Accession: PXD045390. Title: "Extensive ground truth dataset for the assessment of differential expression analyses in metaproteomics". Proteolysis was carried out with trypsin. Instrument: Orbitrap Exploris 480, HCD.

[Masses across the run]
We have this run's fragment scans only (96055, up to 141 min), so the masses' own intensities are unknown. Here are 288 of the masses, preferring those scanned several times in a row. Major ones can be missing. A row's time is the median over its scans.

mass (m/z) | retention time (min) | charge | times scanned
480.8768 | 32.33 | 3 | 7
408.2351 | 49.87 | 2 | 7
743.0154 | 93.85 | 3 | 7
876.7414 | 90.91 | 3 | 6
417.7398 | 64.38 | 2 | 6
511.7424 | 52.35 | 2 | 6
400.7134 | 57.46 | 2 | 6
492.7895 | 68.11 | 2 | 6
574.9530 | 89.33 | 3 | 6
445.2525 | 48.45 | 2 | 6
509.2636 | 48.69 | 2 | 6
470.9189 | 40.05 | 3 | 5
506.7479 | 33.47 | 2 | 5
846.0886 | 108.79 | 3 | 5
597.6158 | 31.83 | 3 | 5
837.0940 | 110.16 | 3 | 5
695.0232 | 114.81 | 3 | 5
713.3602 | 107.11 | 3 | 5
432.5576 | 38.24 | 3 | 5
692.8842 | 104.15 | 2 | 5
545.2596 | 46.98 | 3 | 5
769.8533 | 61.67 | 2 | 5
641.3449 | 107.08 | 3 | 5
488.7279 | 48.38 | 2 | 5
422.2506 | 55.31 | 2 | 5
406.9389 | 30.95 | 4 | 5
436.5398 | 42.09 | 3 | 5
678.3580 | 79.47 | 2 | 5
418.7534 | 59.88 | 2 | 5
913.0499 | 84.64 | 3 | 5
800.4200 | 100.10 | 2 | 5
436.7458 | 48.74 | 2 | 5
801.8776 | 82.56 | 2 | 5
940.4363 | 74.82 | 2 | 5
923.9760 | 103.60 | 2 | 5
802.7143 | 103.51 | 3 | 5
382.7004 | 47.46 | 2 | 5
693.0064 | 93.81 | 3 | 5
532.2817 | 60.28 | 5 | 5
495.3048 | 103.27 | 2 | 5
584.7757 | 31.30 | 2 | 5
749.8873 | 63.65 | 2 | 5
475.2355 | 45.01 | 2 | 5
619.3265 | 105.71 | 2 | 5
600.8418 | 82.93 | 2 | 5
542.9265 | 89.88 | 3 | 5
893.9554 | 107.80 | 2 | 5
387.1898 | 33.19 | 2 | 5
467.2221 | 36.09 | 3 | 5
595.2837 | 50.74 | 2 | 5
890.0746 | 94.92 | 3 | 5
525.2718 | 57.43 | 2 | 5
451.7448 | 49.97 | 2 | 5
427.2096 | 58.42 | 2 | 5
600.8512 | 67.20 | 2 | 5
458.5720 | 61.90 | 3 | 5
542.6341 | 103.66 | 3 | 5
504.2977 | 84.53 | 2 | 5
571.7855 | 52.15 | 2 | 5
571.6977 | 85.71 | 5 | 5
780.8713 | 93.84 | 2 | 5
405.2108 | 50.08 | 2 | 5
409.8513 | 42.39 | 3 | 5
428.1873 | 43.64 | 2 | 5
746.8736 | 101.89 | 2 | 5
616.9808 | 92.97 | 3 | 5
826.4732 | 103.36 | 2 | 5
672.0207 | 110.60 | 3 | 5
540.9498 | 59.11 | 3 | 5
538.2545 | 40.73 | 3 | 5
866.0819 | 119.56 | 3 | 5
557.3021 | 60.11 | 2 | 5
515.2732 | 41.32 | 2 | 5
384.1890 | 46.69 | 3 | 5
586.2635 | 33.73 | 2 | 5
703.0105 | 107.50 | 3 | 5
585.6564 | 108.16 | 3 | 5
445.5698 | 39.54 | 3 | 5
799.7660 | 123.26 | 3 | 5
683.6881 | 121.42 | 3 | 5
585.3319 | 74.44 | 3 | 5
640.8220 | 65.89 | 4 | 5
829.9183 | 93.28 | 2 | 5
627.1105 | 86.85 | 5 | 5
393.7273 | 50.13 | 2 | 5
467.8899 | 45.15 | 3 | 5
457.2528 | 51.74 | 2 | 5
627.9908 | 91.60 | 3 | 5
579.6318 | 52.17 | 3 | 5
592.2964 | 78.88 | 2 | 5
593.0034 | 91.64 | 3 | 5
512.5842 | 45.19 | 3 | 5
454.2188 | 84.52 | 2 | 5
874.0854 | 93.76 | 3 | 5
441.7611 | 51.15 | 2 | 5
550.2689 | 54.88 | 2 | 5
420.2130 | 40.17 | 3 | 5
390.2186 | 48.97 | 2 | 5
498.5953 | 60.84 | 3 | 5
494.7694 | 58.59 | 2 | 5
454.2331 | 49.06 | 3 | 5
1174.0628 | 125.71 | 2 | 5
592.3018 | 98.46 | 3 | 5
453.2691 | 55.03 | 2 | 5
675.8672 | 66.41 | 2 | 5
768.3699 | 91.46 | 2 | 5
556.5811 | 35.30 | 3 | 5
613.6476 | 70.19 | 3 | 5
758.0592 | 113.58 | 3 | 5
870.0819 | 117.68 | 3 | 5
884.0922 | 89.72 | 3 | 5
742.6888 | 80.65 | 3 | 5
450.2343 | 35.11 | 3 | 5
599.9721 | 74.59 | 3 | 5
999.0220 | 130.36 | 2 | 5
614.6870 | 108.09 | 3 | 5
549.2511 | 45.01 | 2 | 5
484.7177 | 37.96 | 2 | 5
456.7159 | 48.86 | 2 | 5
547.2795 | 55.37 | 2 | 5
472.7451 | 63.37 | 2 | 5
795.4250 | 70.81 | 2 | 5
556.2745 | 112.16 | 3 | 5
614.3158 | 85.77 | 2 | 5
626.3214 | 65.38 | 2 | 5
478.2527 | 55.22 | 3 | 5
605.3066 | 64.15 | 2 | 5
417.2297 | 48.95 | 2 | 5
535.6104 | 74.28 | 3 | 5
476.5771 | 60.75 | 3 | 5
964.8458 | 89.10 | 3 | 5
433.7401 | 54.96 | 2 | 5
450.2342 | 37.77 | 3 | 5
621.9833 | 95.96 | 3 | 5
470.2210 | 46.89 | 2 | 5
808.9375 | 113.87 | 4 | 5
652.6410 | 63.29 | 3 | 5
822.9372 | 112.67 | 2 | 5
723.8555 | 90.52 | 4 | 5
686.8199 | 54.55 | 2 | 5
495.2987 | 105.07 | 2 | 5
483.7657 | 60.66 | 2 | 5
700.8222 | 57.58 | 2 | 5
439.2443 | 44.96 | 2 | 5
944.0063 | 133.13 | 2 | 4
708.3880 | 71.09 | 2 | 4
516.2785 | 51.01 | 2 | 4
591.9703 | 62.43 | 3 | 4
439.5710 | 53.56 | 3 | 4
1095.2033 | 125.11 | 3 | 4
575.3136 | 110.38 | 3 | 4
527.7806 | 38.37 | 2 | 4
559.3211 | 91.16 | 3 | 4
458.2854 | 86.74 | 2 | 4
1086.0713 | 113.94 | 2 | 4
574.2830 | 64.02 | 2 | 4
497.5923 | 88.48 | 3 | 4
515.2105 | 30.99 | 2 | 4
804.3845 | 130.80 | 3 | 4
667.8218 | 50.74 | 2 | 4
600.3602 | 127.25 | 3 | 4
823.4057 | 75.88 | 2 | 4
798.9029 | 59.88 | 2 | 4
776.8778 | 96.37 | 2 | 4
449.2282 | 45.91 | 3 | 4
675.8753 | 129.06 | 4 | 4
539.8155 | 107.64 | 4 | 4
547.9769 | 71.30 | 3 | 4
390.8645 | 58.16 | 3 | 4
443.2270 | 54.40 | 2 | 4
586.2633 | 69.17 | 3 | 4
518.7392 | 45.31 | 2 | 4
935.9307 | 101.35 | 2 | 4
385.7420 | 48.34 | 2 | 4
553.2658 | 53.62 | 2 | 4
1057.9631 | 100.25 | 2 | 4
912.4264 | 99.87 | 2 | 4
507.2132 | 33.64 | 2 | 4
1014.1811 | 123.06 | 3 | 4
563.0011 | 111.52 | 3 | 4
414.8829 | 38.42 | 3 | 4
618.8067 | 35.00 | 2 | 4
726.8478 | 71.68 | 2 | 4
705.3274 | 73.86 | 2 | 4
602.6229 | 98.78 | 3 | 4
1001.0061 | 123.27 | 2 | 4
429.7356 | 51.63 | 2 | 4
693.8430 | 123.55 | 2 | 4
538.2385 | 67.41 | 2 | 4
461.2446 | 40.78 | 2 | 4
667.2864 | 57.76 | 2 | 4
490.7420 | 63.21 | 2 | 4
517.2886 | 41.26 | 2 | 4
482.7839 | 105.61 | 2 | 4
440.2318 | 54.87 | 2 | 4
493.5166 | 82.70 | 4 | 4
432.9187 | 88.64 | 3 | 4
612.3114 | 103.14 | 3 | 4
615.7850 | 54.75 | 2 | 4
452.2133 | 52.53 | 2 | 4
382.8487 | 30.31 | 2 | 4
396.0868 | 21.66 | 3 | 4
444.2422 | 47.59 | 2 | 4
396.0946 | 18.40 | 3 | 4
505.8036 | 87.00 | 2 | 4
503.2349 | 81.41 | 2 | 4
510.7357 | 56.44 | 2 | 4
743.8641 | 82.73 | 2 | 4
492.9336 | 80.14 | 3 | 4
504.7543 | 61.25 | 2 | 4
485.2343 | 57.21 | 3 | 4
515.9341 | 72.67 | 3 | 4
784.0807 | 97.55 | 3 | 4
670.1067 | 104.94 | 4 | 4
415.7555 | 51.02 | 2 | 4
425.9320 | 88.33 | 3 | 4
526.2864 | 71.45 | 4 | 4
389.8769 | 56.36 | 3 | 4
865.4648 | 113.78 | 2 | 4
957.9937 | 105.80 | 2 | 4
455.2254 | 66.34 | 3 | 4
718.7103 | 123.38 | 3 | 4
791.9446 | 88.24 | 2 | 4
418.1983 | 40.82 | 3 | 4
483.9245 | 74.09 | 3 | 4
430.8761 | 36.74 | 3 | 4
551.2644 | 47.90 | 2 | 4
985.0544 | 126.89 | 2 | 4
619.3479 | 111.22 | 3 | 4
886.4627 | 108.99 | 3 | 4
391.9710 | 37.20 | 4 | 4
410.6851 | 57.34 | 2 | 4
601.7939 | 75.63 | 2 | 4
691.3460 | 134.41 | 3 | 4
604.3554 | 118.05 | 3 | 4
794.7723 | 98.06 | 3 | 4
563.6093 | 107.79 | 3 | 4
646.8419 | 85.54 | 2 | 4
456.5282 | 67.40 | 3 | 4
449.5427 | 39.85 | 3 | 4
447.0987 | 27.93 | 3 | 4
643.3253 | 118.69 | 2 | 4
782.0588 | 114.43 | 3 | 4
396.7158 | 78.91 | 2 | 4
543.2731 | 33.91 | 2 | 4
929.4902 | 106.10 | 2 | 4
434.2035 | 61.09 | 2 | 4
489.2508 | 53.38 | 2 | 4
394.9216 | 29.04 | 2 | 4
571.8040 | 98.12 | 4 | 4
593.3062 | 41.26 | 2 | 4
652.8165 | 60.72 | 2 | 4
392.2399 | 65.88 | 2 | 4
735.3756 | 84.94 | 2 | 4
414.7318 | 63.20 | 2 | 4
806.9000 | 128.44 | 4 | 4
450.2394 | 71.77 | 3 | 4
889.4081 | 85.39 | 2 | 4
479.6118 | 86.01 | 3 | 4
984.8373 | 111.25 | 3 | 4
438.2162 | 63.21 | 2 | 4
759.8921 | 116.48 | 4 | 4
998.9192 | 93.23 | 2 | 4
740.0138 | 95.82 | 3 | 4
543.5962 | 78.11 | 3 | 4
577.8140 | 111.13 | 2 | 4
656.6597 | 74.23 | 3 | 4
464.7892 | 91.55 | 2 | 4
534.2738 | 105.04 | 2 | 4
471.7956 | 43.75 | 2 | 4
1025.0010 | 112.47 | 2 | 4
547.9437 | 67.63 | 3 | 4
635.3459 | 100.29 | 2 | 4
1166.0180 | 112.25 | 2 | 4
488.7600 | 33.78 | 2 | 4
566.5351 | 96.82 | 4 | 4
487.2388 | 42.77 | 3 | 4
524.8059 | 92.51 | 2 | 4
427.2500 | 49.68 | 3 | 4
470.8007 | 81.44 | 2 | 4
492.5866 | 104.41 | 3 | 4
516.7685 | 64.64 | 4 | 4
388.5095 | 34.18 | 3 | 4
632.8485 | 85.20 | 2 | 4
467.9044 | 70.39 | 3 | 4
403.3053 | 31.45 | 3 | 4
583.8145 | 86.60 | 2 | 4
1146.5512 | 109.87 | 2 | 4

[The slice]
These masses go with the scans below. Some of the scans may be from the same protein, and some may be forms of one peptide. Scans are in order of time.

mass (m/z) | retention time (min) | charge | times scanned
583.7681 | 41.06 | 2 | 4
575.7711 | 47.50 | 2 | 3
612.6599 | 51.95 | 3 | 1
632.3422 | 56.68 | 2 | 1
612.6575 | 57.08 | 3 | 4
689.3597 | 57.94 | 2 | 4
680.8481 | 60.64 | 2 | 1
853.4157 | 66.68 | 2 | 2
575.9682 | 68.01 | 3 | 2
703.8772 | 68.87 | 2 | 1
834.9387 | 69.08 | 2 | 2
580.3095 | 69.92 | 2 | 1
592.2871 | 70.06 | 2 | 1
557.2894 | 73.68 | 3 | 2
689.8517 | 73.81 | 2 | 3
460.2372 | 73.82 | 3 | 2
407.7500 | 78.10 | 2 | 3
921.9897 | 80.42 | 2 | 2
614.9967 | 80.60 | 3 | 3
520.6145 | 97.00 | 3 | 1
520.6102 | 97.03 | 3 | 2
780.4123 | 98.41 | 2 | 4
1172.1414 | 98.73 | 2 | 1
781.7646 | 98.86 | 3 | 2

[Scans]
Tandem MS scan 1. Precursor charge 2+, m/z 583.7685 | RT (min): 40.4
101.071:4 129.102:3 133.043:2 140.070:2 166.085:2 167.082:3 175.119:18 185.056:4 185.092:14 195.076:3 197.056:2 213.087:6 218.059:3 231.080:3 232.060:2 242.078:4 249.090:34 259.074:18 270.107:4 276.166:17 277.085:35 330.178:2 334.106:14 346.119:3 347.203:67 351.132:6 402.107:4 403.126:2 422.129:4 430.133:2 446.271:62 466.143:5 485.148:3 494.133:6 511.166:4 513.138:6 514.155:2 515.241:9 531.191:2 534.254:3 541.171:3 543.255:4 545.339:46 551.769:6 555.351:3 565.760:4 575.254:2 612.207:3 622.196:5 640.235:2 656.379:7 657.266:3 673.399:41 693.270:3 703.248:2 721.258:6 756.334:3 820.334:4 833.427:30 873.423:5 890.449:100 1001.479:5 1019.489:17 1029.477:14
Putative peptide: M[Oxidation]EGC[Carbamidomethyl]QVVATR (prob. 0.99)
Annotation: 890.449 [y8+]; 347.203 [y3+]; 446.271 [y4+]; 545.339 [y5+]; 673.399 [y6+]; 277.085 [b2+]; 249.090 [a2+]; 833.427 [y7+]; 175.119 [y1+]; 259.074 [b2-H2O+]; 1019.489 [y9+]; 276.166 [y2+]; 334.106 [b3+]; 494.133 [b4+]; 551.769 [p-CH4SO++]; 721.258 [b6+]; 213.087 [b2-CH4SO+]; 1001.479 [y9-H2O+]; 622.196 [b5+]; 873.423 [y8-NH3+]; 466.143 [a4+]; 101.071 [imm. Q]; 270.107 [b3-CH4SO+]; 820.334 [b7+]; 657.266 [b6-CH4SO+]; 693.270 [a6+]; 346.119 [internal GC[Carbamidomethyl]Q]; 218.059 [internal GC[Carbamidomethyl]]; 756.334 [b7-CH4SO+]; 575.254 [p-NH3++]; 330.178 [y3-NH3+]; 133.043 [imm. C(cam)]; 703.248 [b6-H2O+]

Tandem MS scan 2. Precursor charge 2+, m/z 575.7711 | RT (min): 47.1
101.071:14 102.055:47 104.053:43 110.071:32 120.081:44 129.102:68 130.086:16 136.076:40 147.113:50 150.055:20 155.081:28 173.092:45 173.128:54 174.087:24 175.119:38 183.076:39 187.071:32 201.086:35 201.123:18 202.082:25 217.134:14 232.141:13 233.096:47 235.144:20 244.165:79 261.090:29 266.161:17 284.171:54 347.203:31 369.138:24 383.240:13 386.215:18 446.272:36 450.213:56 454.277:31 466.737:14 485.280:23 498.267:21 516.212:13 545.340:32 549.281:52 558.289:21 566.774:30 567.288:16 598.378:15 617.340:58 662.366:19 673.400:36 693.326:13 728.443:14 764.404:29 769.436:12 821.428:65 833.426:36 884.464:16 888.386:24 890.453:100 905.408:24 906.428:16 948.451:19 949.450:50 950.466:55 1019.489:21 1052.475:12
Against scan 1, the neutral mass is about 15.99 Da lighter. Recurring here: scan 1's y1+, y3+, y4+, y5+, y6+, y7+, y8+ and y9+. Shifted by that mass: scan 1's b2+ to 261.090.
Putative peptide: MEGC[Carbamidomethyl]QVVATR (prob. 0.99)
Annotation: 890.453 [y8+]; 102.055 [imm. E]; 233.096 [a2+]; 104.053 [imm. M]; 175.119 [y1+]; 833.426 [y7+]; 446.272 [y4+]; 673.400 [y6+]; 545.340 [y5+]; 347.203 [y3+]; 261.090 [b2+]; 1019.489 [y9+]; 101.071 [imm. Q]
Probable co-eluting peptide: EAEGFYAVHK (2+, m/z 575.78): 147.113 [y1+]; 201.086 [b2+]; 284.171 [y2+]; 383.240 [y3+]; 454.277 [y4+]; 617.340 [y5+]; 764.404 [y6+]; 821.428 [y7+]

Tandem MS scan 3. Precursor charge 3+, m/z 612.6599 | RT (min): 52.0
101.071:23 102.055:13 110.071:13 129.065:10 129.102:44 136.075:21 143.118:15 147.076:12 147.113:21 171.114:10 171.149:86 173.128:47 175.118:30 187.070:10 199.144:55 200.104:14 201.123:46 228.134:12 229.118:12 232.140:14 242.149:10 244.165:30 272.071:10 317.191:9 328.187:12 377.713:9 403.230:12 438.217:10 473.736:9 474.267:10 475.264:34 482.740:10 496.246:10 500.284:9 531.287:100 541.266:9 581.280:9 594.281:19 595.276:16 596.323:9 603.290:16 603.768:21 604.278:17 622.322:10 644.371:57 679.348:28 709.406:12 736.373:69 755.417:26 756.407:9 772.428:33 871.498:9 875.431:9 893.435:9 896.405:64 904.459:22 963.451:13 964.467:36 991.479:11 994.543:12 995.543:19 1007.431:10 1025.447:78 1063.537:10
Putative peptide: TVEKNGYTAVQLGAGQAK isolated at M+1 (prob. 0.99)
Annotation: 531.287 [y6+]; 736.373 [b15-H2O++]; 644.371 [y7+]; 173.128 [a2+]; 201.123 [b2+]; 129.102 [y1-H2O+]; 964.467 [b9+]; 772.428 [y8+]; 101.071 [imm. Q]; 136.075 [imm. Y]; 147.113 [y1+]; 102.055 [imm. E]; 403.230 [y4+]; 474.267 [y5+]; 438.217 [b8-H2O++]; 242.149 [internal LGA]; 482.740 [b9++]; 1063.537 [b10+]; 893.435 [b8+]; 871.498 [y9+]; 473.736 [b9-H2O++]; 875.431 [b8-H2O+]

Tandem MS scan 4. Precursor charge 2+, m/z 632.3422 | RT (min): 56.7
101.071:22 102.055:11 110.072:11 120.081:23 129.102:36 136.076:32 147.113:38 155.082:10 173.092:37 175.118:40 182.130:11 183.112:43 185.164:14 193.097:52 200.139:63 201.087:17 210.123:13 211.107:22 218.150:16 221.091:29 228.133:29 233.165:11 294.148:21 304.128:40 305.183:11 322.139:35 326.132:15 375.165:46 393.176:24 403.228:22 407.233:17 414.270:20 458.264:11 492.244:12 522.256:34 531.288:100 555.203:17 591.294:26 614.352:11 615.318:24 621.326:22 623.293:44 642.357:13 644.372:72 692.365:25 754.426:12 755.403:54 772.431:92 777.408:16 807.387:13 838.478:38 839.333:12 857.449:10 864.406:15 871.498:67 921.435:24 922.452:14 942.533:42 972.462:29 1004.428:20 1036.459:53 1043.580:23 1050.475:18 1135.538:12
Putative peptide: GYTAVQLGAGQAK (prob. 0.99)
Annotation: 531.288 [y6+]; 772.431 [y8+]; 644.372 [y7+]; 871.498 [y9+]; 200.139 [y2-H2O+]; 755.403 [y8-NH3+]; 193.097 [a2+]; 375.165 [b4-H2O+]; 942.533 [y10+]; 304.128 [b3-H2O+]; 147.113 [y1+]; 173.092 [internal TA]; 129.102 [y1-H2O+]; 322.139 [b3+]; 136.076 [imm. Y]; 228.133 [internal VQ]; 221.091 [b2+]; 393.176 [b4+]; 1043.580 [y11+]; 101.071 [imm. Q]; 403.228 [y4+]; 294.148 [a3+]; 218.150 [y2+]; 492.244 [b5+]; 155.082 [internal TA-H2O]

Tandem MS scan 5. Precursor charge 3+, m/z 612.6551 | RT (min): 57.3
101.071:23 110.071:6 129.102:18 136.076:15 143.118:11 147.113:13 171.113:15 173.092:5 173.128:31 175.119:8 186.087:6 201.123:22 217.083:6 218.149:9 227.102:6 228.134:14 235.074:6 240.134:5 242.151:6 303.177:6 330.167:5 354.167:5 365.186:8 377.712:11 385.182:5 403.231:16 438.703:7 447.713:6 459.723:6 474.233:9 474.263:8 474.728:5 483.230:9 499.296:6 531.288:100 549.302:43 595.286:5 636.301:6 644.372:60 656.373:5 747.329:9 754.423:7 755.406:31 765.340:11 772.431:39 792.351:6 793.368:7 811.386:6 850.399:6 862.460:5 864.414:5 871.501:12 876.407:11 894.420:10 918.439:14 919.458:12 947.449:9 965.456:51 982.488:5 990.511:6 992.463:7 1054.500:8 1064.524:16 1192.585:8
Compared with scan 4, the neutral mass is about 572.27 Da heavier. Shared peaks include scan 4's y1+, y2+, y4+, y6+, y7+, y8+ and y9+. Shifted by that mass: that scan's b2+ to 793.368 (b7+ here), b3+ to 894.420 (b8+ here), b4+ to 965.456 (b9+ here), b5+ to 1064.524 (b10+ here).
Putative peptide: TVEKN[Deamidated]GYTAVQLGAGQAK (prob. 0.95)
Annotation: 531.288 [y6+]; 644.372 [y7+]; 965.456 [b9+]; 772.431 [y8+]; 173.128 [a2+]; 755.406 [y8-NH3+]; 101.071 [imm. Q]; 201.123 [b2+]; 129.102 [y1-H2O+]; 403.231 [y4+]; 1064.524 [b10+]; 136.076 [imm. Y]; 171.113 [internal AV]; 228.134 [internal VQ]; 147.113 [y1+]; 871.501 [y9+]; 876.407 [b8-H2O+]; 143.118 [internal AV-CO]; 894.420 [b8+]; 483.230 [b9++]; 218.149 [y2+]; 947.449 [b9-H2O+]; 474.263 [y5+]; 1192.585 [b11+]; 438.703 [b8-H2O++]; 793.368 [b7+]; 447.713 [b8++]; 242.151 [internal QL]; 186.087 [internal GQ]; 173.092 [internal TA]; 330.167 [b3+]

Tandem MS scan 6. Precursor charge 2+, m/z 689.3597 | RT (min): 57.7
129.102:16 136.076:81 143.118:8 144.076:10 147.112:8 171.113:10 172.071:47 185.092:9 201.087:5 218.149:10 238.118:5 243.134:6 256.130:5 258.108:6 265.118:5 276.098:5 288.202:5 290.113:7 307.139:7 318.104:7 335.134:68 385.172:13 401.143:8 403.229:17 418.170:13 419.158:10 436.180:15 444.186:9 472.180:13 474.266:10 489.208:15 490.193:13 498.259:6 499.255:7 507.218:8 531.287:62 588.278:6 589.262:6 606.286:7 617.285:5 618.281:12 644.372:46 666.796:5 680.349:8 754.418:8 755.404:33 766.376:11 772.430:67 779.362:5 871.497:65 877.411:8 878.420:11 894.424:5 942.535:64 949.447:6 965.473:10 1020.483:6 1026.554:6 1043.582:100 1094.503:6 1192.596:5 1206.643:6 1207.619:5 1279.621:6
Compared with scan 4, this peptide measures about 114.03 Da heavier. Shared peaks include that scan's y2+, y4+, y6+, y7+, y8+, y9+, y10+ and y11+. Moved by the same mass: that scan's b2+ to 335.134 (b3+ here), b3+ to 436.180 (b4+ here), b4+ to 507.218 (b5+ here), b5+ to 606.286 (b6+ here).
Putative peptide: NGYTAVQLGAGQAK (prob. 0.99)
Annotation: 1043.582 [y11+]; 136.076 [imm. Y]; 335.134 [b3+]; 772.430 [y8+]; 871.497 [y9+]; 942.535 [y10+]; 531.287 [y6+]; 172.071 [b2+]; 644.372 [y7+]; 755.404 [y8-NH3+]; 403.229 [y4+]; 129.102 [y1-H2O+]; 489.208 [b5-H2O+]; 436.180 [b4+]; 490.193 [b5-NH3+]; 418.170 [b4-H2O+]; 218.149 [y2+]; 171.113 [internal AV]; 474.266 [y5+]; 419.158 [b4-NH3+]; 144.076 [a2+]; 507.218 [b5+]; 143.118 [internal AV-CO]; 147.112 [y1+]; 680.349 [p-H2O++]; 606.286 [b6+]; 307.139 [a3+]; 318.104 [b3-NH3+]; 1206.643 [y12+]; 589.262 [b6-NH3+]; 588.278 [b6-H2O+]; 1026.554 [y11-NH3+]; 265.118 [internal YT]

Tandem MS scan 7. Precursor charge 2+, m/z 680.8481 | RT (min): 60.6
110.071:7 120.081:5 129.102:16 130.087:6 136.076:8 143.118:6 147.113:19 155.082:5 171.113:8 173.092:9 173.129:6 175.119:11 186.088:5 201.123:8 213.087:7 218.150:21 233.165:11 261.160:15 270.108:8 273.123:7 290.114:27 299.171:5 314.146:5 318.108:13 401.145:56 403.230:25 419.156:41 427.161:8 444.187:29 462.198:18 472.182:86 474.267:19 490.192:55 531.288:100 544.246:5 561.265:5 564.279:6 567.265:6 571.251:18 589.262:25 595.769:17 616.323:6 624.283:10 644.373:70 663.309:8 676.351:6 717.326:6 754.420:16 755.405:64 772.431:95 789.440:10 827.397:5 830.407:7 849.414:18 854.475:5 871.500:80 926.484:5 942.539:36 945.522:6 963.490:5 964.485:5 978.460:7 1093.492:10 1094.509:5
Compared with scan 6, the neutral mass is about 17.02 Da lighter. The peaks in common include scan 6's y2+, y4+, y5+, y6+, y7+, y8+, y9+ and y10+. Moved by the same mass: scan 6's b3+ to 318.108, b4+ to 419.156, b5+ to 490.192, b6+ to 589.262.
Putative peptide: N[Ammonia-loss]GYTAVQLGAGQAK (prob. 0.70)
Annotation: 531.288 [y6+]; 772.431 [y8+]; 472.182 [b5-H2O+]; 871.500 [y9+]; 644.373 [y7+]; 755.405 [y8-NH3+]; 401.145 [b4-H2O+]; 490.192 [b5+]; 419.156 [b4+]; 942.539 [y10+]; 290.114 [a3+]; 589.262 [b6+]; 403.230 [y4+]; 218.150 [y2+]; 474.267 [y5+]; 147.113 [y1+]; 571.251 [b6-H2O+]; 462.198 [a5+]; 129.102 [y1-H2O+]; 318.108 [b3+]; 173.092 [internal TA]; 171.113 [internal AV]; 201.123 [y2-NH3+]; 136.076 [imm. Y]; 830.407 [b8+]; 717.326 [b7+]; 130.087 [y1-NH3+]; 143.118 [internal AV-CO]; 299.171 [internal AVQ]; 561.265 [a6+]; 155.082 [internal TA-H2O]; 854.475 [y9-NH3+]; 314.146 [internal GAGQ]; 186.088 [internal GQ]

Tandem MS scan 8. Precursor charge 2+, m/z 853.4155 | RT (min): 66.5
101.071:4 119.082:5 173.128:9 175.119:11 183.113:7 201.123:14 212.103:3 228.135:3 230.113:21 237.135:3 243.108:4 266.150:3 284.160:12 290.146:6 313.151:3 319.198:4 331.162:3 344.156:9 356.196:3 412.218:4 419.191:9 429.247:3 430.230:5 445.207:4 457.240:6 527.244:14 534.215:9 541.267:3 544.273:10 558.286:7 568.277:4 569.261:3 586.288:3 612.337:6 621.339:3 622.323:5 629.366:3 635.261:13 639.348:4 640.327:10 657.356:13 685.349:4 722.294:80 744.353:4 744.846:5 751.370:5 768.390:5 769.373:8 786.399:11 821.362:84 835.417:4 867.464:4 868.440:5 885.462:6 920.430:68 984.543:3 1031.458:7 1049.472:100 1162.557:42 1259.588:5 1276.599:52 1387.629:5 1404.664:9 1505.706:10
Putative peptide: VTTQNLEVVSTDEDR (prob. 0.99)
Annotation: 1049.472 [y9+]; 821.362 [y7+]; 722.294 [y6+]; 920.430 [y8+]; 1276.599 [y11+]; 1162.557 [y10+]; 230.113 [internal TQ]; 527.244 [b5-NH3+]; 201.123 [b2+]; 657.356 [b6+]; 635.261 [y5+]; 284.160 [b3-H2O+]; 175.119 [y1+]; 786.399 [b7+]; 640.327 [b6-NH3+]; 1505.706 [y13+]; 544.273 [b5+]; 344.156 [internal TQN]; 419.191 [y3+]; 1404.664 [y12+]; 534.215 [y4+]; 173.128 [a2+]; 769.373 [b7-NH3+]; 1031.458 [y9-H2O+]; 183.113 [b2-H2O+]; 885.462 [b8+]; 457.240 [internal TQNL]; 290.146 [y2+]; 1387.629 [y12-NH3+]; 744.846 [y13-NH3++]; 768.390 [b7-H2O+]; 868.440 [b8-NH3+]; 430.230 [b4+]; 412.218 [b4-H2O+]; 744.353 [y13-H2O++]; 243.108 [internal QN]; 445.207 [internal TTQN]; 101.071 [imm. Q]; 639.348 [b6-H2O+]; 867.464 [b8-H2O+]; 331.162 [internal TTQ]; 984.543 [b9+]; 313.151 [internal TTQ-H2O]; 228.135 [internal NL]; 212.103 [internal TQ-H2O]

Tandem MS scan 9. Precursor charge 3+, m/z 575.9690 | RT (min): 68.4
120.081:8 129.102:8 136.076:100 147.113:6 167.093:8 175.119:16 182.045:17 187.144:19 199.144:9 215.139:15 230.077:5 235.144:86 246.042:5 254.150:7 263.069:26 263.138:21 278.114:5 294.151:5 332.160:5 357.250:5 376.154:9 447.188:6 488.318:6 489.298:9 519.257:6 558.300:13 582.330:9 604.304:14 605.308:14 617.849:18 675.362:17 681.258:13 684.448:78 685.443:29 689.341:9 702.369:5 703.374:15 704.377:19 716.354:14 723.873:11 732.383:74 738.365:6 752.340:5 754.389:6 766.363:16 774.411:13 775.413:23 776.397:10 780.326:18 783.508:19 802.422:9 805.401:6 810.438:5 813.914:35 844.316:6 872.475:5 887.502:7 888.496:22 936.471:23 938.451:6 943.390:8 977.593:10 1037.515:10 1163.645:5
Putative peptide: VYNDAGEH[Carbamidomethyl]VPVTVLR (prob. 0.90)
Annotation: 136.076 [imm. Y]; 235.144 [a2+]; 732.383 [y13++]; 813.914 [y14++]; 263.138 [b2+]; 783.508 [y7+]; 617.849 [y11++]; 675.362 [y12++]; 175.119 [y1+]; 723.873 [y13-NH3++]; 977.593 [y8+]; 776.397 [b14++]; 489.298 [y8++]; 582.330 [y10++]; 943.390 [b8+]; 805.401 [y14-NH3++]; 488.318 [y4+]; 230.077 [internal ND]; 1163.645 [y10+]; 278.114 [internal YN]

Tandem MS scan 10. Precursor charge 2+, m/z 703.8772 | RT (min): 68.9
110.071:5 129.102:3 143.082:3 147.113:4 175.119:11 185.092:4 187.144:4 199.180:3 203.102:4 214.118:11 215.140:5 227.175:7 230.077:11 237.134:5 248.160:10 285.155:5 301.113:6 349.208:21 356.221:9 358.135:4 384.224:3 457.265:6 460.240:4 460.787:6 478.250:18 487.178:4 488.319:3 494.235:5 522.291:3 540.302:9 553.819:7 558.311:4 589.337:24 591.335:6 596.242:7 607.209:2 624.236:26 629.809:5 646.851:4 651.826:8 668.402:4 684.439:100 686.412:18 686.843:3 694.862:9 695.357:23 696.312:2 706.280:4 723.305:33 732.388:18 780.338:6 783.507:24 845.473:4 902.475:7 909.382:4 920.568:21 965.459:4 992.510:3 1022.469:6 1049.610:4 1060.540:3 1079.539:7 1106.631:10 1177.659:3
Relative to scan 9, the neutral mass is about 319.15 Da lighter. The peaks in common include scan 9's y1+, y4+ and y7+. Moved by the same mass: scan 9's b8+ to 624.236 (b6+ here).
Putative peptide: NDAGEHVPVTVLR (prob. 0.99)
Annotation: 684.439 [y6+]; 723.305 [b7+]; 624.236 [b6+]; 589.337 [y11++]; 783.507 [y7+]; 695.357 [p-NH3++]; 920.568 [y8+]; 230.077 [b2+]; 175.119 [y1+]; 1106.631 [y10+]; 694.862 [p-H2O++]; 596.242 [a6+]; 553.819 [y10++]; 301.113 [b3+]; 460.787 [y8++]; 110.071 [imm. H]; 237.134 [internal HV]; 487.178 [b5+]; 358.135 [b4+]; 646.851 [y12++]; 1049.610 [y9+]; 706.280 [b7-NH3+]; 488.319 [y4+]; 1177.659 [y11+]; 607.209 [b6-NH3+]

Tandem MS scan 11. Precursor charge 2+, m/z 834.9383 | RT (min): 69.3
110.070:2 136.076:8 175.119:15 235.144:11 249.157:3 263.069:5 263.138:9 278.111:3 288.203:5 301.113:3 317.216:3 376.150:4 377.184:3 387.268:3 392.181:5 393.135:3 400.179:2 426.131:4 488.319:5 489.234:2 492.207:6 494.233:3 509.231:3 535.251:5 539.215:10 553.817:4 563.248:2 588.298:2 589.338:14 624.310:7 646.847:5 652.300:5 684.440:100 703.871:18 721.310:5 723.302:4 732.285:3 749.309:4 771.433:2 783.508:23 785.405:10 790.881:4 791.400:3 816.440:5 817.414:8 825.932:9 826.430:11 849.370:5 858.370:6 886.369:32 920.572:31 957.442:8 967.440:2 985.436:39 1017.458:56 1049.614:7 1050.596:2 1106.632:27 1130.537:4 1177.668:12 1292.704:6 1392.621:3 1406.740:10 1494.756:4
Against scan 9, the neutral mass is about 57.02 Da lighter. The peaks in common include scan 9's b2+, y1+, y4+ and y7+. Moved by the same mass, divided by the ion's charge: scan 9's b8+ to 886.369, y8+ to 920.572, y10+ to 1106.632, y10++ to 553.817, y11++ to 589.338.
Putative peptide: VYNDAGEHVPVTVLR (prob. 0.99)
Annotation: 684.440 [y6+]; 985.436 [b9+]; 886.369 [b8+]; 920.572 [y8+]; 1106.632 [y10+]; 783.508 [y7+]; 703.871 [y13++]; 175.119 [y1+]; 589.338 [y11++]; 1177.668 [y11+]; 235.144 [a2+]; 826.430 [p-NH3++]; 785.405 [y14++]; 1406.740 [y13+]; 263.138 [b2+]; 825.932 [p-H2O++]; 136.076 [imm. Y]; 957.442 [a9+]; 1049.614 [y9+]; 492.207 [b4+]; 858.370 [a8+]; 1292.704 [y12+]; 646.847 [y12++]; 535.251 [a5+]; 288.203 [y2+]; 488.319 [y4+]; 1494.756 [b14+]; 749.309 [b7+]; 553.817 [y10++]; 377.184 [b3+]; 387.268 [y3+]; 301.113 [internal NDA]; 278.111 [internal YN]; 732.285 [b7-NH3+]; 563.248 [b5+]; 110.070 [imm. H]
Probable co-eluting peptide: LYDM[Oxidation]LPAGAGESSEGR (2+, m/z 834.88): 392.181 [b3+]; 539.215 [b4+]; 652.300 [b5+]; 721.310 [y7+]; 849.370 [y9+]; 1017.458 [y11+]; 1130.537 [y12+]

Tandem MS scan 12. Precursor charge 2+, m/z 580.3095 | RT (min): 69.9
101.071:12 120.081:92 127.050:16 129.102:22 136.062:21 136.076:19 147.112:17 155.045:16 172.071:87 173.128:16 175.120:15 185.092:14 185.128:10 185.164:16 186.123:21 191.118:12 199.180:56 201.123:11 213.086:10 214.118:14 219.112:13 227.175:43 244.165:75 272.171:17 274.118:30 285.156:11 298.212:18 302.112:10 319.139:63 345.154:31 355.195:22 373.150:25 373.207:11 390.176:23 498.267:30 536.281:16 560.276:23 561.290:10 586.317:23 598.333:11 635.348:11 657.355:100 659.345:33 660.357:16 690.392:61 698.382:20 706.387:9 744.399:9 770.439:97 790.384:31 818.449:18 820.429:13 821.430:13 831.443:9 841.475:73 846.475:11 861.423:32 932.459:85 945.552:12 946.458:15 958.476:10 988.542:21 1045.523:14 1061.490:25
Putative peptide: GNFAIANVEPK (prob. 0.99)
Annotation: 657.355 [y6+]; 770.439 [y7+]; 120.081 [imm. F]; 172.071 [b2+]; 244.165 [y2+]; 841.475 [y8+]; 319.139 [b3+]; 373.150 [b4-NH3+]; 586.317 [y5+]; 390.176 [b4+]; 355.195 [y3-H2O+]; 129.102 [y1-H2O+]; 988.542 [y9+]; 186.123 [internal NV-CO]; 147.112 [y1+]; 155.045 [b2-NH3+]; 214.118 [internal NV]; 219.112 [internal FA]; 191.118 [internal FA-CO]; 285.156 [internal ANV]; 373.207 [y3+]; 185.128 [internal AI]; 302.112 [b3-NH3+]
Probable co-eluting peptide: ILAAMVEQAGR (2+, m/z 579.82): 175.120 [y1+]; 227.175 [b2+]; 298.212 [b3+]; 560.276 [y5+]; 659.345 [y6+]; 790.384 [y7+]; 861.423 [y8+]; 932.459 [y9+]

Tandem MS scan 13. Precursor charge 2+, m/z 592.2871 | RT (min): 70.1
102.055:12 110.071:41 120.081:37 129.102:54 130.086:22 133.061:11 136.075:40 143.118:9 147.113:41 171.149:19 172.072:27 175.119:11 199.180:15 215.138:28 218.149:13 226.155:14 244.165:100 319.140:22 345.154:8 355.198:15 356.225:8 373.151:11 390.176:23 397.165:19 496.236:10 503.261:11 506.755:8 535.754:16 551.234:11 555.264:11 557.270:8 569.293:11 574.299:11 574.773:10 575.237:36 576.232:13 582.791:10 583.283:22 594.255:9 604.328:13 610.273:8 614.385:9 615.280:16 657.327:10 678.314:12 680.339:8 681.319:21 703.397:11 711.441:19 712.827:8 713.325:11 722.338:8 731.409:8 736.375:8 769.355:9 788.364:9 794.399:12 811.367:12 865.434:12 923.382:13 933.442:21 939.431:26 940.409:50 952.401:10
Compared with scan 12, this peptide measures about 23.96 Da heavier. The peaks in common include that scan's b2+, b3+, b4+, y1+ and y2+. Moved by the same mass: scan 12's y3+ to 397.165, y5+ to 610.273, y6+ to 681.319, y7+ to 794.399, y8+ to 865.434.
Putative peptide: GNFAIANVEPK + an aluminium ion in place of three protons (+23.958 Da) (site open) (prob. 0.90)
Annotation: 244.165 [y2+]; 129.102 [y1-H2O+]; 940.409 [b9+]; 147.113 [y1+]; 120.081 [imm. F]; 172.072 [b2+]; 390.176 [b4+]; 319.140 [b3+]; 130.086 [y1-NH3+]; 583.283 [p-H2O++]; 681.319 [y6+]; 397.165 [y3+]; 226.155 [y2-H2O+]; 923.382 [b9-NH3+]; 794.399 [y7+]; 865.434 [y8+]; 373.151 [b4-NH3+]; 555.264 [y10-NH3++]; 574.299 [b6+]; 503.261 [b5+]; 496.236 [y4+]; 506.755 [y9++]; 610.273 [y5+]; 557.270 [b6-NH3+]

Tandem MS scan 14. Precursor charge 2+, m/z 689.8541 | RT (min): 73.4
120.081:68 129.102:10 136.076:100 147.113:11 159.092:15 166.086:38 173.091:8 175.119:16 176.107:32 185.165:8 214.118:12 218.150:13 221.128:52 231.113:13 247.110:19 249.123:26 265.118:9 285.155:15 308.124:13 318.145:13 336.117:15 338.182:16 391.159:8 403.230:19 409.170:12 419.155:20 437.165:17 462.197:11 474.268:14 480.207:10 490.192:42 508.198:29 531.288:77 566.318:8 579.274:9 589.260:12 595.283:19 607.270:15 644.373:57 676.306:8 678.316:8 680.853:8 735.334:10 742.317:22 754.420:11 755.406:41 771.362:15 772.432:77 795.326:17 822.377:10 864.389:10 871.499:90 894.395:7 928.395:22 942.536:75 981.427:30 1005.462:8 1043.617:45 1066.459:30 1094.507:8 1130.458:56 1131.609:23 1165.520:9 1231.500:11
Relative to scan 6, this peptide measures about 0.99 Da heavier. Shared peaks include scan 6's y2+, y4+, y5+, y6+, y7+, y8+, y9+ and y10+. Shifted by that mass: scan 6's b3+ to 336.117, b4+ to 437.165, b6+ to 607.270.
Putative peptide: N[Deamidated]GYTAVQLGAGQAK (prob. 0.99)
Annotation: 136.076 [imm. Y]; 871.499 [y9+]; 772.432 [y8+]; 531.288 [y6+]; 942.536 [y10+]; 644.373 [y7+]; 490.192 [b5-H2O+]; 755.406 [y8-NH3+]; 419.155 [b4-H2O+]; 403.230 [y4+]; 437.165 [b4+]; 607.270 [b6+]; 336.117 [b3+]; 474.268 [y5+]; 308.124 [a3+]; 218.150 [y2+]; 589.260 [b6-H2O+]; 409.170 [a4+]; 147.113 [y1+]; 129.102 [y1-H2O+]; 735.334 [b7+]; 265.118 [internal YT]; 579.274 [a6+]; 173.091 [internal TA]; 680.853 [p-H2O++]

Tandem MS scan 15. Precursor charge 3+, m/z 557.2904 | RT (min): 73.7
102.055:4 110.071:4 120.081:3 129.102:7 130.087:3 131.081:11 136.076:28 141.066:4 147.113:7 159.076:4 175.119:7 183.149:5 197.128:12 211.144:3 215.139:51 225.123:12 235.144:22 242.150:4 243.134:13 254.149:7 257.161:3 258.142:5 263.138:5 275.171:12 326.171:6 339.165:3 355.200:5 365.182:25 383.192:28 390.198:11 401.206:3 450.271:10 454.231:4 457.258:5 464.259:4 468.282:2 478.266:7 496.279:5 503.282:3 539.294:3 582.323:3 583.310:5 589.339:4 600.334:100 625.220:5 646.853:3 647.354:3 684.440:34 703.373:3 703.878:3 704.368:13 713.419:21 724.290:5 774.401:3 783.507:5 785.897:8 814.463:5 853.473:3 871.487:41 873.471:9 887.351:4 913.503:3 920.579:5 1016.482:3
Relative to scan 11, this peptide measures about 0.99 Da heavier. The peaks in common include scan 11's b2+, y1+, y6+, y7+, y8+, y11++ and y12++. Shifted by that mass, divided by the ion's charge: scan 11's b8+ to 887.351, y13++ to 704.368, y14++ to 785.897.
Putative peptide: VYN[Deamidated]DAGEHVPVTVLR (prob. 0.98)
Annotation: 684.440 [y6+]; 136.076 [imm. Y]; 235.144 [a2+]; 704.368 [y13++]; 785.897 [y14++]; 175.119 [y1+]; 783.507 [y7+]; 263.138 [b2+]; 920.579 [y8+]; 102.055 [imm. E]; 589.339 [y11++]; 887.351 [b8+]; 110.071 [imm. H]; 647.354 [y12++ M+1]; 646.853 [y12++]

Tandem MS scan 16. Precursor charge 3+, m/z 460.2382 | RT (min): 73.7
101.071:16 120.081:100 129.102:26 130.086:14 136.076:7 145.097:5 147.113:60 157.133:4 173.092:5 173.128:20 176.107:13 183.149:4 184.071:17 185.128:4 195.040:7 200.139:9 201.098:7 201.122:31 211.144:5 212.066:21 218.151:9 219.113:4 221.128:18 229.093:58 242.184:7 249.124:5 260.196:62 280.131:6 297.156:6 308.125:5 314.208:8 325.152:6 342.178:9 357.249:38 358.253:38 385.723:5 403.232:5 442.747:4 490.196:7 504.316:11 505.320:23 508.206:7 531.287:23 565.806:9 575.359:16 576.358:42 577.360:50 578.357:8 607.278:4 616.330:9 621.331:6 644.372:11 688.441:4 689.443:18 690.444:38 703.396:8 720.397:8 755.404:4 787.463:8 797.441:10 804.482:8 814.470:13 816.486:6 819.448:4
Same neutral mass as scan 14, in a different charge state and at about the same time. Recurring here: scan 14's b6+, y1+, y2+, y4+, y6+ and y7+.
Putative peptide: N[Deamidated]GYTAVQLGAGQAK (prob. 0.95)
Annotation: 147.113 [y1+]; 201.122 [y2-NH3+]; 129.102 [y1-H2O+]; 531.287 [y6+]; 101.071 [imm. Q]; 130.086 [y1-NH3+]; 644.372 [y7+]; 218.151 [y2+]; 200.139 [y2-H2O+]; 490.196 [b5-H2O+]; 508.206 [b5+]; 136.076 [imm. Y]; 403.232 [y4+]; 308.125 [a3+]; 755.404 [y8-NH3+]; 607.278 [b6+]

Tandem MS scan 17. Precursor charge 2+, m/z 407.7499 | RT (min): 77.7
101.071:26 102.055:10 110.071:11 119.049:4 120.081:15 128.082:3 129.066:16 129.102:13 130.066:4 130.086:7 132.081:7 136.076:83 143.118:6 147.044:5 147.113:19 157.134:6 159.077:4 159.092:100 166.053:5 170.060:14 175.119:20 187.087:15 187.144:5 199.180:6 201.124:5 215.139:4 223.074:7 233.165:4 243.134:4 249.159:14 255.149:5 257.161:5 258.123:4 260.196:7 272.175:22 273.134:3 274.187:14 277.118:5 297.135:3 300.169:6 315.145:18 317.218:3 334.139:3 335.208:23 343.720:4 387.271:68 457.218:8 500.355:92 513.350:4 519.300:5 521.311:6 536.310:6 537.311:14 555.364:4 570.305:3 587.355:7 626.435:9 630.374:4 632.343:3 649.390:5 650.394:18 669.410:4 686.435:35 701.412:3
Putative peptide: GAWIIVR (prob. 0.98)
Annotation: 159.092 [imm. W]; 500.355 [y4+]; 387.271 [y3+]; 686.435 [y5+]; 101.071 [a2+]; 335.208 [y5-NH3++]; 272.175 [internal WI-CO]; 175.119 [y1+]; 315.145 [b3+]; 129.066 [b2+]; 274.187 [y2+]; 300.169 [internal WI]; 257.161 [y2-NH3+]; 669.410 [y5-NH3+]; 258.123 [internal AW]; 343.720 [y5++]; 297.135 [b3-H2O+]

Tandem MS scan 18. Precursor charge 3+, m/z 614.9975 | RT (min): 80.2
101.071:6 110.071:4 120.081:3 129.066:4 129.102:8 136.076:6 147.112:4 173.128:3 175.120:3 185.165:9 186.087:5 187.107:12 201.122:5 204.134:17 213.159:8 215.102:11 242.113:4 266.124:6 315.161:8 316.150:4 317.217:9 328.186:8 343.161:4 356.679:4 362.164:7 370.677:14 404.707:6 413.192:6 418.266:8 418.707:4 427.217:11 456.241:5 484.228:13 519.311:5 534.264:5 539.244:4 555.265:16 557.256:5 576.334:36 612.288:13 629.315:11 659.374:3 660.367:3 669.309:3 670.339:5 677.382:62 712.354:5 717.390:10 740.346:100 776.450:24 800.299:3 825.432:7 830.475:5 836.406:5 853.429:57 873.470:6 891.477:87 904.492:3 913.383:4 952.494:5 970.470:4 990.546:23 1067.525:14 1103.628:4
Putative peptide: AGHFAAGQLVDVTGTTIGK (prob. 0.99)
Annotation: 740.346 [b8+]; 891.477 [y9+]; 677.382 [y7+]; 853.429 [b9+]; 576.334 [y6+]; 776.450 [y8+]; 990.546 [y10+]; 204.134 [y2+]; 555.265 [b6+]; 1067.525 [b11+]; 370.677 [b8++]; 484.228 [b5+]; 612.288 [b7+]; 187.107 [y2-NH3+]; 215.102 [internal VD]; 427.217 [b9++]; 185.165 [internal LV-CO]; 317.217 [y3+]; 418.266 [y4+]; 328.186 [internal LVD]; 213.159 [internal LV]; 129.102 [y1-H2O+]; 362.164 [b8-NH3++]; 825.432 [a9+]; 413.192 [b4+]; 266.124 [b3+]; 873.470 [y9-H2O+]; 101.071 [a2+]; 519.311 [y5+]; 456.241 [internal QLVD]; 952.494 [b10+]; 836.406 [b9-NH3+]; 186.087 [internal GQ]; 201.122 [y4-NH3++]; 712.354 [a8+]; 534.264 [b11++]; 147.112 [y1+]; 110.071 [imm. H]; 1103.628 [y11+]; 129.066 [b2+]; 316.150 [internal DVT]; 418.707 [b9-NH3++]; 120.081 [imm. F]; 659.374 [y7-H2O+]

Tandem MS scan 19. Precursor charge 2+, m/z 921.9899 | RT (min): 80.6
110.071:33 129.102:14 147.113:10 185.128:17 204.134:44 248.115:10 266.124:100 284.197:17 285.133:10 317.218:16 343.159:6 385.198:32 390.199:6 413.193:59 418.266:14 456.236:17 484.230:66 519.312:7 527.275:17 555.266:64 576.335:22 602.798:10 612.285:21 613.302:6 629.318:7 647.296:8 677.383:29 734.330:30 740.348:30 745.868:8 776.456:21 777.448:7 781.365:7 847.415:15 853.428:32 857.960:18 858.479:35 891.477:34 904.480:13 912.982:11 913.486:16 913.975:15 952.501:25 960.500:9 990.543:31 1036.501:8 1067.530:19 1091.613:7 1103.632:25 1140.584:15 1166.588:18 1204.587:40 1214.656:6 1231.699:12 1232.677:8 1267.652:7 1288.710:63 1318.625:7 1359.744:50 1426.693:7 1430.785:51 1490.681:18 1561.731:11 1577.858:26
Same neutral mass as scan 18, in a different charge state and at about the same time. The peaks in common include that scan's y4+, y5+, y6+, y7+, y8+, y9+, y10+ and y11+.
Putative peptide: AGHFAAGQLVDVTGTTIGK (prob. 0.99)
Annotation: 266.124 [b3+]; 484.230 [b5+]; 555.266 [b6+]; 1288.710 [y13+]; 413.193 [b4+]; 1430.785 [y15+]; 1359.744 [y14+]; 204.134 [y2+]; 891.477 [y9+]; 110.071 [imm. H]; 385.198 [a4+]; 853.428 [b9+]; 990.543 [y10+]; 740.348 [b8+]; 677.383 [y7+]; 1577.858 [y16+]; 952.501 [b10+]; 1103.632 [y11+]; 576.335 [y6+]; 612.285 [b7+]; 776.456 [y8+]; 1067.530 [b11+]; 857.960 [y17++]; 1166.588 [b12+]; 527.275 [a6+]; 456.236 [a5+]; 317.218 [y3+]; 913.486 [p-H2O++ M+1]; 418.266 [y4+]; 129.102 [y1-H2O+]; 1231.699 [y12+]; 912.982 [p-H2O++]; 147.113 [y1+]; 285.133 [internal HF]; 248.115 [b3-H2O+]; 1267.652 [b13+]; 519.312 [y5+]; 1214.656 [y12-NH3+]
Probable co-eluting peptide: LAVAGDNPM[Oxidation]LLSEQDAGK (2+, m/z 922.95): 185.128 [b2+]; 284.197 [b3+]; 390.199 [y4+]; 647.296 [y6+]; 734.330 [y7+]; 847.415 [y8+]; 960.500 [y9+]; 1204.587 [y11+]; 1318.625 [y12+]; 1490.681 [y14+]

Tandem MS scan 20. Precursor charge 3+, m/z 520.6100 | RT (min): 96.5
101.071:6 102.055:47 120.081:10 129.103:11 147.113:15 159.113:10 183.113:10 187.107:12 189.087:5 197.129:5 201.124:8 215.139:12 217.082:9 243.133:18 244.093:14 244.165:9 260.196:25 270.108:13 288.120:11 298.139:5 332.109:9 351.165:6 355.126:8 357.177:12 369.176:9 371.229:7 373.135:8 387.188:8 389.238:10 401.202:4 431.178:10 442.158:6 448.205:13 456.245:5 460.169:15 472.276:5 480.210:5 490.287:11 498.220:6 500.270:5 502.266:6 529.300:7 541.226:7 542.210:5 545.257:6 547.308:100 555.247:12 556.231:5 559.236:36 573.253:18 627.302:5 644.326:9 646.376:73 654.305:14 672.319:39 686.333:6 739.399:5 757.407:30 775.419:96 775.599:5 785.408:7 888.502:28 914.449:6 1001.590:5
Putative peptide: VSEDQLLEVGTEIK (prob. 0.99)
Annotation: 547.308 [y5+]; 775.419 [y7+]; 646.376 [y6+]; 102.055 [imm. E]; 672.319 [b6+]; 559.236 [b5+]; 757.407 [y7-H2O+]; 888.502 [y8+]; 260.196 [y2+]; 243.133 [internal LE]; 460.169 [internal SEDQ]; 147.113 [y1+]; 654.305 [b6-H2O+]; 244.093 [internal DQ]; 270.108 [internal GTE-H2O]; 215.139 [internal LE-CO]; 187.107 [b2+]; 357.177 [internal DQL]; 490.287 [y4+]; 288.120 [internal GTE]; 129.103 [y1-H2O+]; 159.113 [a2+]; 431.178 [b4+]; 389.238 [y3+]; 217.082 [internal SE]; 332.109 [internal SED]; 644.326 [a6+]; 387.188 [internal EVGT]; 355.126 [internal EDQ-H2O]; 373.135 [internal EDQ]; 785.408 [b7+]; 529.300 [y5-H2O+]; 541.226 [b5-H2O+]; 371.229 [y3-H2O+]; 101.071 [imm. Q]; 914.449 [b8+]; 1001.590 [y9+]; 542.210 [b5-NH3+]; 189.087 [internal SE-CO]; 472.276 [y4-H2O+]; 298.139 [b3-H2O+]; 401.202 [internal GTEI]

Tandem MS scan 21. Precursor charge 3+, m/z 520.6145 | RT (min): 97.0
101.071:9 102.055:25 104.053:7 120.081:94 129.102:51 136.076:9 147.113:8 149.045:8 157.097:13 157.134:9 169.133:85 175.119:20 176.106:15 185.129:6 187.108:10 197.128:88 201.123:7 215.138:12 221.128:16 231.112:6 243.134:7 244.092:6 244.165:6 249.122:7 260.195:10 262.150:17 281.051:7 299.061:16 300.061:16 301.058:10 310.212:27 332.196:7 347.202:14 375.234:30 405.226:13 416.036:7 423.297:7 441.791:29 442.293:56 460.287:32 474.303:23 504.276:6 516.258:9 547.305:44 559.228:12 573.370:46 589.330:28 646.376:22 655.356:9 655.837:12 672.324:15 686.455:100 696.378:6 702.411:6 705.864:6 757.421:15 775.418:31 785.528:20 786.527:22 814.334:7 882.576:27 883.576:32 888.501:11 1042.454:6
Same precursor as scan 20 and at about the same time. The peaks in common include that scan's b5+, b6+, y1+, y2+, y5+, y6+, y7+ and y8+.
Putative peptide: VSEDQLLEVGTEIK (prob. 0.90)
Annotation: 129.102 [y1-H2O+]; 547.305 [y5+]; 775.418 [y7+]; 102.055 [imm. E]; 646.376 [y6+]; 757.421 [y7-H2O+]; 672.324 [b6+]; 559.228 [b5+]; 888.501 [y8+]; 260.195 [y2+]; 187.108 [b2+]; 101.071 [imm. Q]; 147.113 [y1+]
Probable co-eluting peptide: GVPVLILTAR (2+, m/z 519.84): 157.097 [b2+]; 175.119 [y1+]; 347.202 [y3+]; 460.287 [y4+]; 573.370 [y5+]; 686.455 [y6+]; 785.528 [y7+]; 882.576 [y8+]

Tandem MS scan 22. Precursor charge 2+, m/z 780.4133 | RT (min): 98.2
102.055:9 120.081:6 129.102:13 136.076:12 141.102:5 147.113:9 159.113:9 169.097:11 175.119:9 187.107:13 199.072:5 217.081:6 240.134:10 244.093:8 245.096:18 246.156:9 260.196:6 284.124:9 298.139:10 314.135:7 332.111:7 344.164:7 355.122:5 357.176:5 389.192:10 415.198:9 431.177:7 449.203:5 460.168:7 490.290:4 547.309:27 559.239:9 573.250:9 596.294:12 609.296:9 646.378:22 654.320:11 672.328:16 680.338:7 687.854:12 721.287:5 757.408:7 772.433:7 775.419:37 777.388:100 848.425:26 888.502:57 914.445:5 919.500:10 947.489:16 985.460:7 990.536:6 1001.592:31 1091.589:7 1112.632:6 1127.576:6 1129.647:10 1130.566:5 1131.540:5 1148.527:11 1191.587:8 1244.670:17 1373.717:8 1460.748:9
The same neutral mass as scan 20, at another charge, but 2 min later. Recurring here: scan 20's y1+, y2+, y4+, y5+, y6+, y7+, y8+ and y9+.
Putative peptide: VSEDQLLEVGTEIK (prob. 0.99)
Annotation: 888.502 [y8+]; 775.419 [y7+]; 1001.592 [y9+]; 547.309 [y5+]; 646.378 [y6+]; 1244.670 [y11+]; 672.328 [b6+]; 187.107 [b2+]; 129.102 [y1-H2O+]; 169.097 [b2-H2O+]; 1129.647 [y10+]; 298.139 [b3-H2O+]; 559.239 [b5+]; 159.113 [a2+]; 1460.748 [y13+]; 147.113 [y1+]; 102.055 [imm. E]; 244.093 [internal DQ]; 1373.717 [y12+]; 431.177 [b4+]; 460.168 [internal SEDQ]; 332.111 [internal SED]; 757.408 [y7-H2O+]; 217.081 [internal SE]; 1112.632 [y10-NH3+]; 260.196 [y2+]; 914.445 [b8+]; 357.176 [internal DQL]; 199.072 [internal SE-H2O]; 490.290 [y4+]
Probable co-eluting peptide: EKWDLPTDYPM[Oxidation]VAPAYAEAR (3+, m/z 780.37): 175.119 [y1+]; 246.156 [y2+]; 609.296 [y5+]; 680.338 [y6+]; 777.388 [y7+]; 848.425 [y8+]; 947.489 [y9+]; 985.460 [b8+]; 1148.527 [b9+]; 1191.587 [y11+]

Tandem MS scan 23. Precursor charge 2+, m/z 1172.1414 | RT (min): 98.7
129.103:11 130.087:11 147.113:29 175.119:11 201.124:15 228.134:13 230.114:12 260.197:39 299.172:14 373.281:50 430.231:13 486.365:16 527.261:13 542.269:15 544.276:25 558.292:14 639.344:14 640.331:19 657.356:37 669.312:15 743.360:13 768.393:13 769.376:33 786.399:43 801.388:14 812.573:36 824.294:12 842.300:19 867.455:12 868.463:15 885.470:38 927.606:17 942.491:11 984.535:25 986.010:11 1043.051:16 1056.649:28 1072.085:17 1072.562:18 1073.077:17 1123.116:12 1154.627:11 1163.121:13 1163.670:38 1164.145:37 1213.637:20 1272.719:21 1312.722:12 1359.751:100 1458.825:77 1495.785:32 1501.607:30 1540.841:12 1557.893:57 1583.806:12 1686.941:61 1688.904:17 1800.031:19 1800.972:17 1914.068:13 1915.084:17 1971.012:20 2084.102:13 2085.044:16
Against scan 8, the neutral mass is about 637.45 Da heavier. Recurring here: scan 8's b2+, b4+, b5+, b6+, b7+, b8+ and b9+. Shifted by that mass: that scan's y1+ to 812.573 (y7+ here), y2+ to 927.606 (y8+ here), y3+ to 1056.649 (y9+ here), y5+ to 1272.719 (y11+ here), y6+ to 1359.751 (y12+ here).
Putative peptide: VTTQNLEVVSTDEDRGLILIK (prob. 0.99)
Annotation: 1359.751 [y12+]; 1458.825 [y13+]; 1686.941 [y15+]; 1557.893 [y14+]; 373.281 [y3+]; 786.399 [b7+]; 260.197 [y2+]; 885.470 [b8+]; 657.356 [b6+]; 812.573 [y7+]; 769.376 [b7-NH3+]; 147.113 [y1+]; 1056.649 [y9+]; 544.276 [b5+]; 984.535 [b9+]; 1272.719 [y11+]; 1971.012 [b18+]; 640.331 [b6-NH3+]; 1800.031 [y16+]; 927.606 [y8+]; 1915.084 [y17+ M+1]; 1072.085 [y19++]; 486.365 [y4+]; 201.124 [b2+]; 639.344 [b6-H2O+]; 1163.121 [p-H2O++]; 2084.102 [b19+]; 768.393 [b7-H2O+]; 228.134 [internal NL]; 430.231 [b4+]; 1914.068 [y17+]; 230.114 [internal TQ]; 1540.841 [y14-NH3+]; 867.455 [b8-H2O+]; 986.010 [b18++]; 129.103 [y1-H2O+]; 1154.627 [b11-H2O+]; 130.087 [y1-NH3+]

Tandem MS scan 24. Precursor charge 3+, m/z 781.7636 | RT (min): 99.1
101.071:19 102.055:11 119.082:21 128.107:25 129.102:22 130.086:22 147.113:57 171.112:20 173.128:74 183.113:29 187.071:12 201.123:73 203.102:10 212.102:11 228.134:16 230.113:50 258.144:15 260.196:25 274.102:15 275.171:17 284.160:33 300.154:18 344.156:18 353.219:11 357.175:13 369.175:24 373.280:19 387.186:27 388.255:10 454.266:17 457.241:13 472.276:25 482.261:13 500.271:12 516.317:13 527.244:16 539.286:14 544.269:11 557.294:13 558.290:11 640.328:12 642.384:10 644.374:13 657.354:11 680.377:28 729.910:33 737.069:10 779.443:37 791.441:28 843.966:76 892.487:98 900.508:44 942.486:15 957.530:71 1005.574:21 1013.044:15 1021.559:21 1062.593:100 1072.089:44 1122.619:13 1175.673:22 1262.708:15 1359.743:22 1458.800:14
Same neutral mass as scan 23, at another charge and at about the same time. Shared peaks include scan 23's b2+, b5+, b6+, y1+, y2+, y3+, y12+ and y19++.
Putative peptide: VTTQNLEVVSTDEDRGLILIK (prob. 0.99)
Annotation: 843.966 [y15++]; 173.128 [a2+]; 201.123 [b2+]; 957.530 [y17++]; 147.113 [y1+]; 230.113 [internal TQ]; 1072.089 [y19++]; 900.508 [y16++]; 779.443 [y14++]; 284.160 [b3-H2O+]; 729.910 [y13++]; 183.113 [b2-H2O+]; 680.377 [y12++]; 260.196 [y2+]; 129.102 [y1-H2O+]; 130.086 [y1-NH3+]; 1359.743 [y12+]; 1021.559 [y18++]; 373.280 [y3+]; 101.071 [imm. Q]; 344.156 [internal TQN]; 527.244 [b5-NH3+]; 228.134 [internal NL]; 1013.044 [y18-NH3++]; 457.241 [internal TQNL]; 357.175 [internal NLE]; 640.328 [b6-NH3+]; 657.354 [b6+]; 544.269 [b5+]; 212.102 [internal TQ-H2O]; 102.055 [imm. E]; 203.102 [internal TT]
Probable co-eluting peptide: LGESLGITFQQIQK (2+, m/z 781.43): 171.112 [b2+]; 275.171 [y2+]; 300.154 [b3+]; 387.186 [b4+]; 388.255 [y3+]; 500.271 [b5+]; 516.317 [y4+]; 557.294 [b6+]; 644.374 [y5+]; 791.441 [y6+]; 892.487 [y7+]; 1005.574 [y8+]; 1062.593 [y9+]; 1175.673 [y10+]; 1262.708 [y11+]

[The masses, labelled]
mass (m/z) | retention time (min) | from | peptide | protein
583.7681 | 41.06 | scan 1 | M[Oxidation]EGC[Carbamidomethyl]QVVATR | rplC
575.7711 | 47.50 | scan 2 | MEGC[Carbamidomethyl]QVVATR | rplC
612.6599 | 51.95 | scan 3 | TVEKNGYTAVQLGAGQAK isolated at M+1 | rplC
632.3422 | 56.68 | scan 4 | GYTAVQLGAGQAK | rplC
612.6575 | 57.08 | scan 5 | TVEKN[Deamidated]GYTAVQLGAGQAK | rplC
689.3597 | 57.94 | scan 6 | NGYTAVQLGAGQAK | rplC
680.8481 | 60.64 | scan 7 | N[Ammonia-loss]GYTAVQLGAGQAK (uncertain) | rplC, if the peptide is right
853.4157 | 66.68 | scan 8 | VTTQNLEVVSTDEDR | rplC
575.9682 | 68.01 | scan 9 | VYNDAGEH[Carbamidomethyl]VPVTVLR | rplC
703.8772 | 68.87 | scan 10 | NDAGEHVPVTVLR | rplC
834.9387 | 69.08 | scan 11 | VYNDAGEHVPVTVLR | rplC
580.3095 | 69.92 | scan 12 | GNFAIANVEPK | rplC
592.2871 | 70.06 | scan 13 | GNFAIANVEPK + an aluminium ion in place of three protons (+23.958 Da) (site open) | rplC
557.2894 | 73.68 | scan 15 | VYN[Deamidated]DAGEHVPVTVLR | rplC
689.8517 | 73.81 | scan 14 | N[Deamidated]GYTAVQLGAGQAK | rplC
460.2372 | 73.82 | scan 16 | N[Deamidated]GYTAVQLGAGQAK | rplC
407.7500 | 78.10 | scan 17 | GAWIIVR | rplC
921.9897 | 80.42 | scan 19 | AGHFAAGQLVDVTGTTIGK | rplC
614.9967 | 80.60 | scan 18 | AGHFAAGQLVDVTGTTIGK | rplC
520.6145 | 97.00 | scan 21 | VSEDQLLEVGTEIK | rplC
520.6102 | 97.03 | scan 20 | VSEDQLLEVGTEIK | rplC
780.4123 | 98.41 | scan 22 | VSEDQLLEVGTEIK | rplC
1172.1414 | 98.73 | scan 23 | VTTQNLEVVSTDEDRGLILIK | rplC
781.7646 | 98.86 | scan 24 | VTTQNLEVVSTDEDRGLILIK | rplC

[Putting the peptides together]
- Scans 1, 2, 3, 4, 5, 6, 8, 9, 10, 11, 12, 13, 14, 15, 16, 17, 18, 19, 20, 21, 22, 23 and 24: 12 peptides of Large ribosomal subunit protein uL3 (rplC, Q1MIE1, Rhizobium johnstonii). These scans cover residues 15-57, 67-77, 85-117, 171-191 and 199-205 of its 213 residues. Scan 7 may belong here too.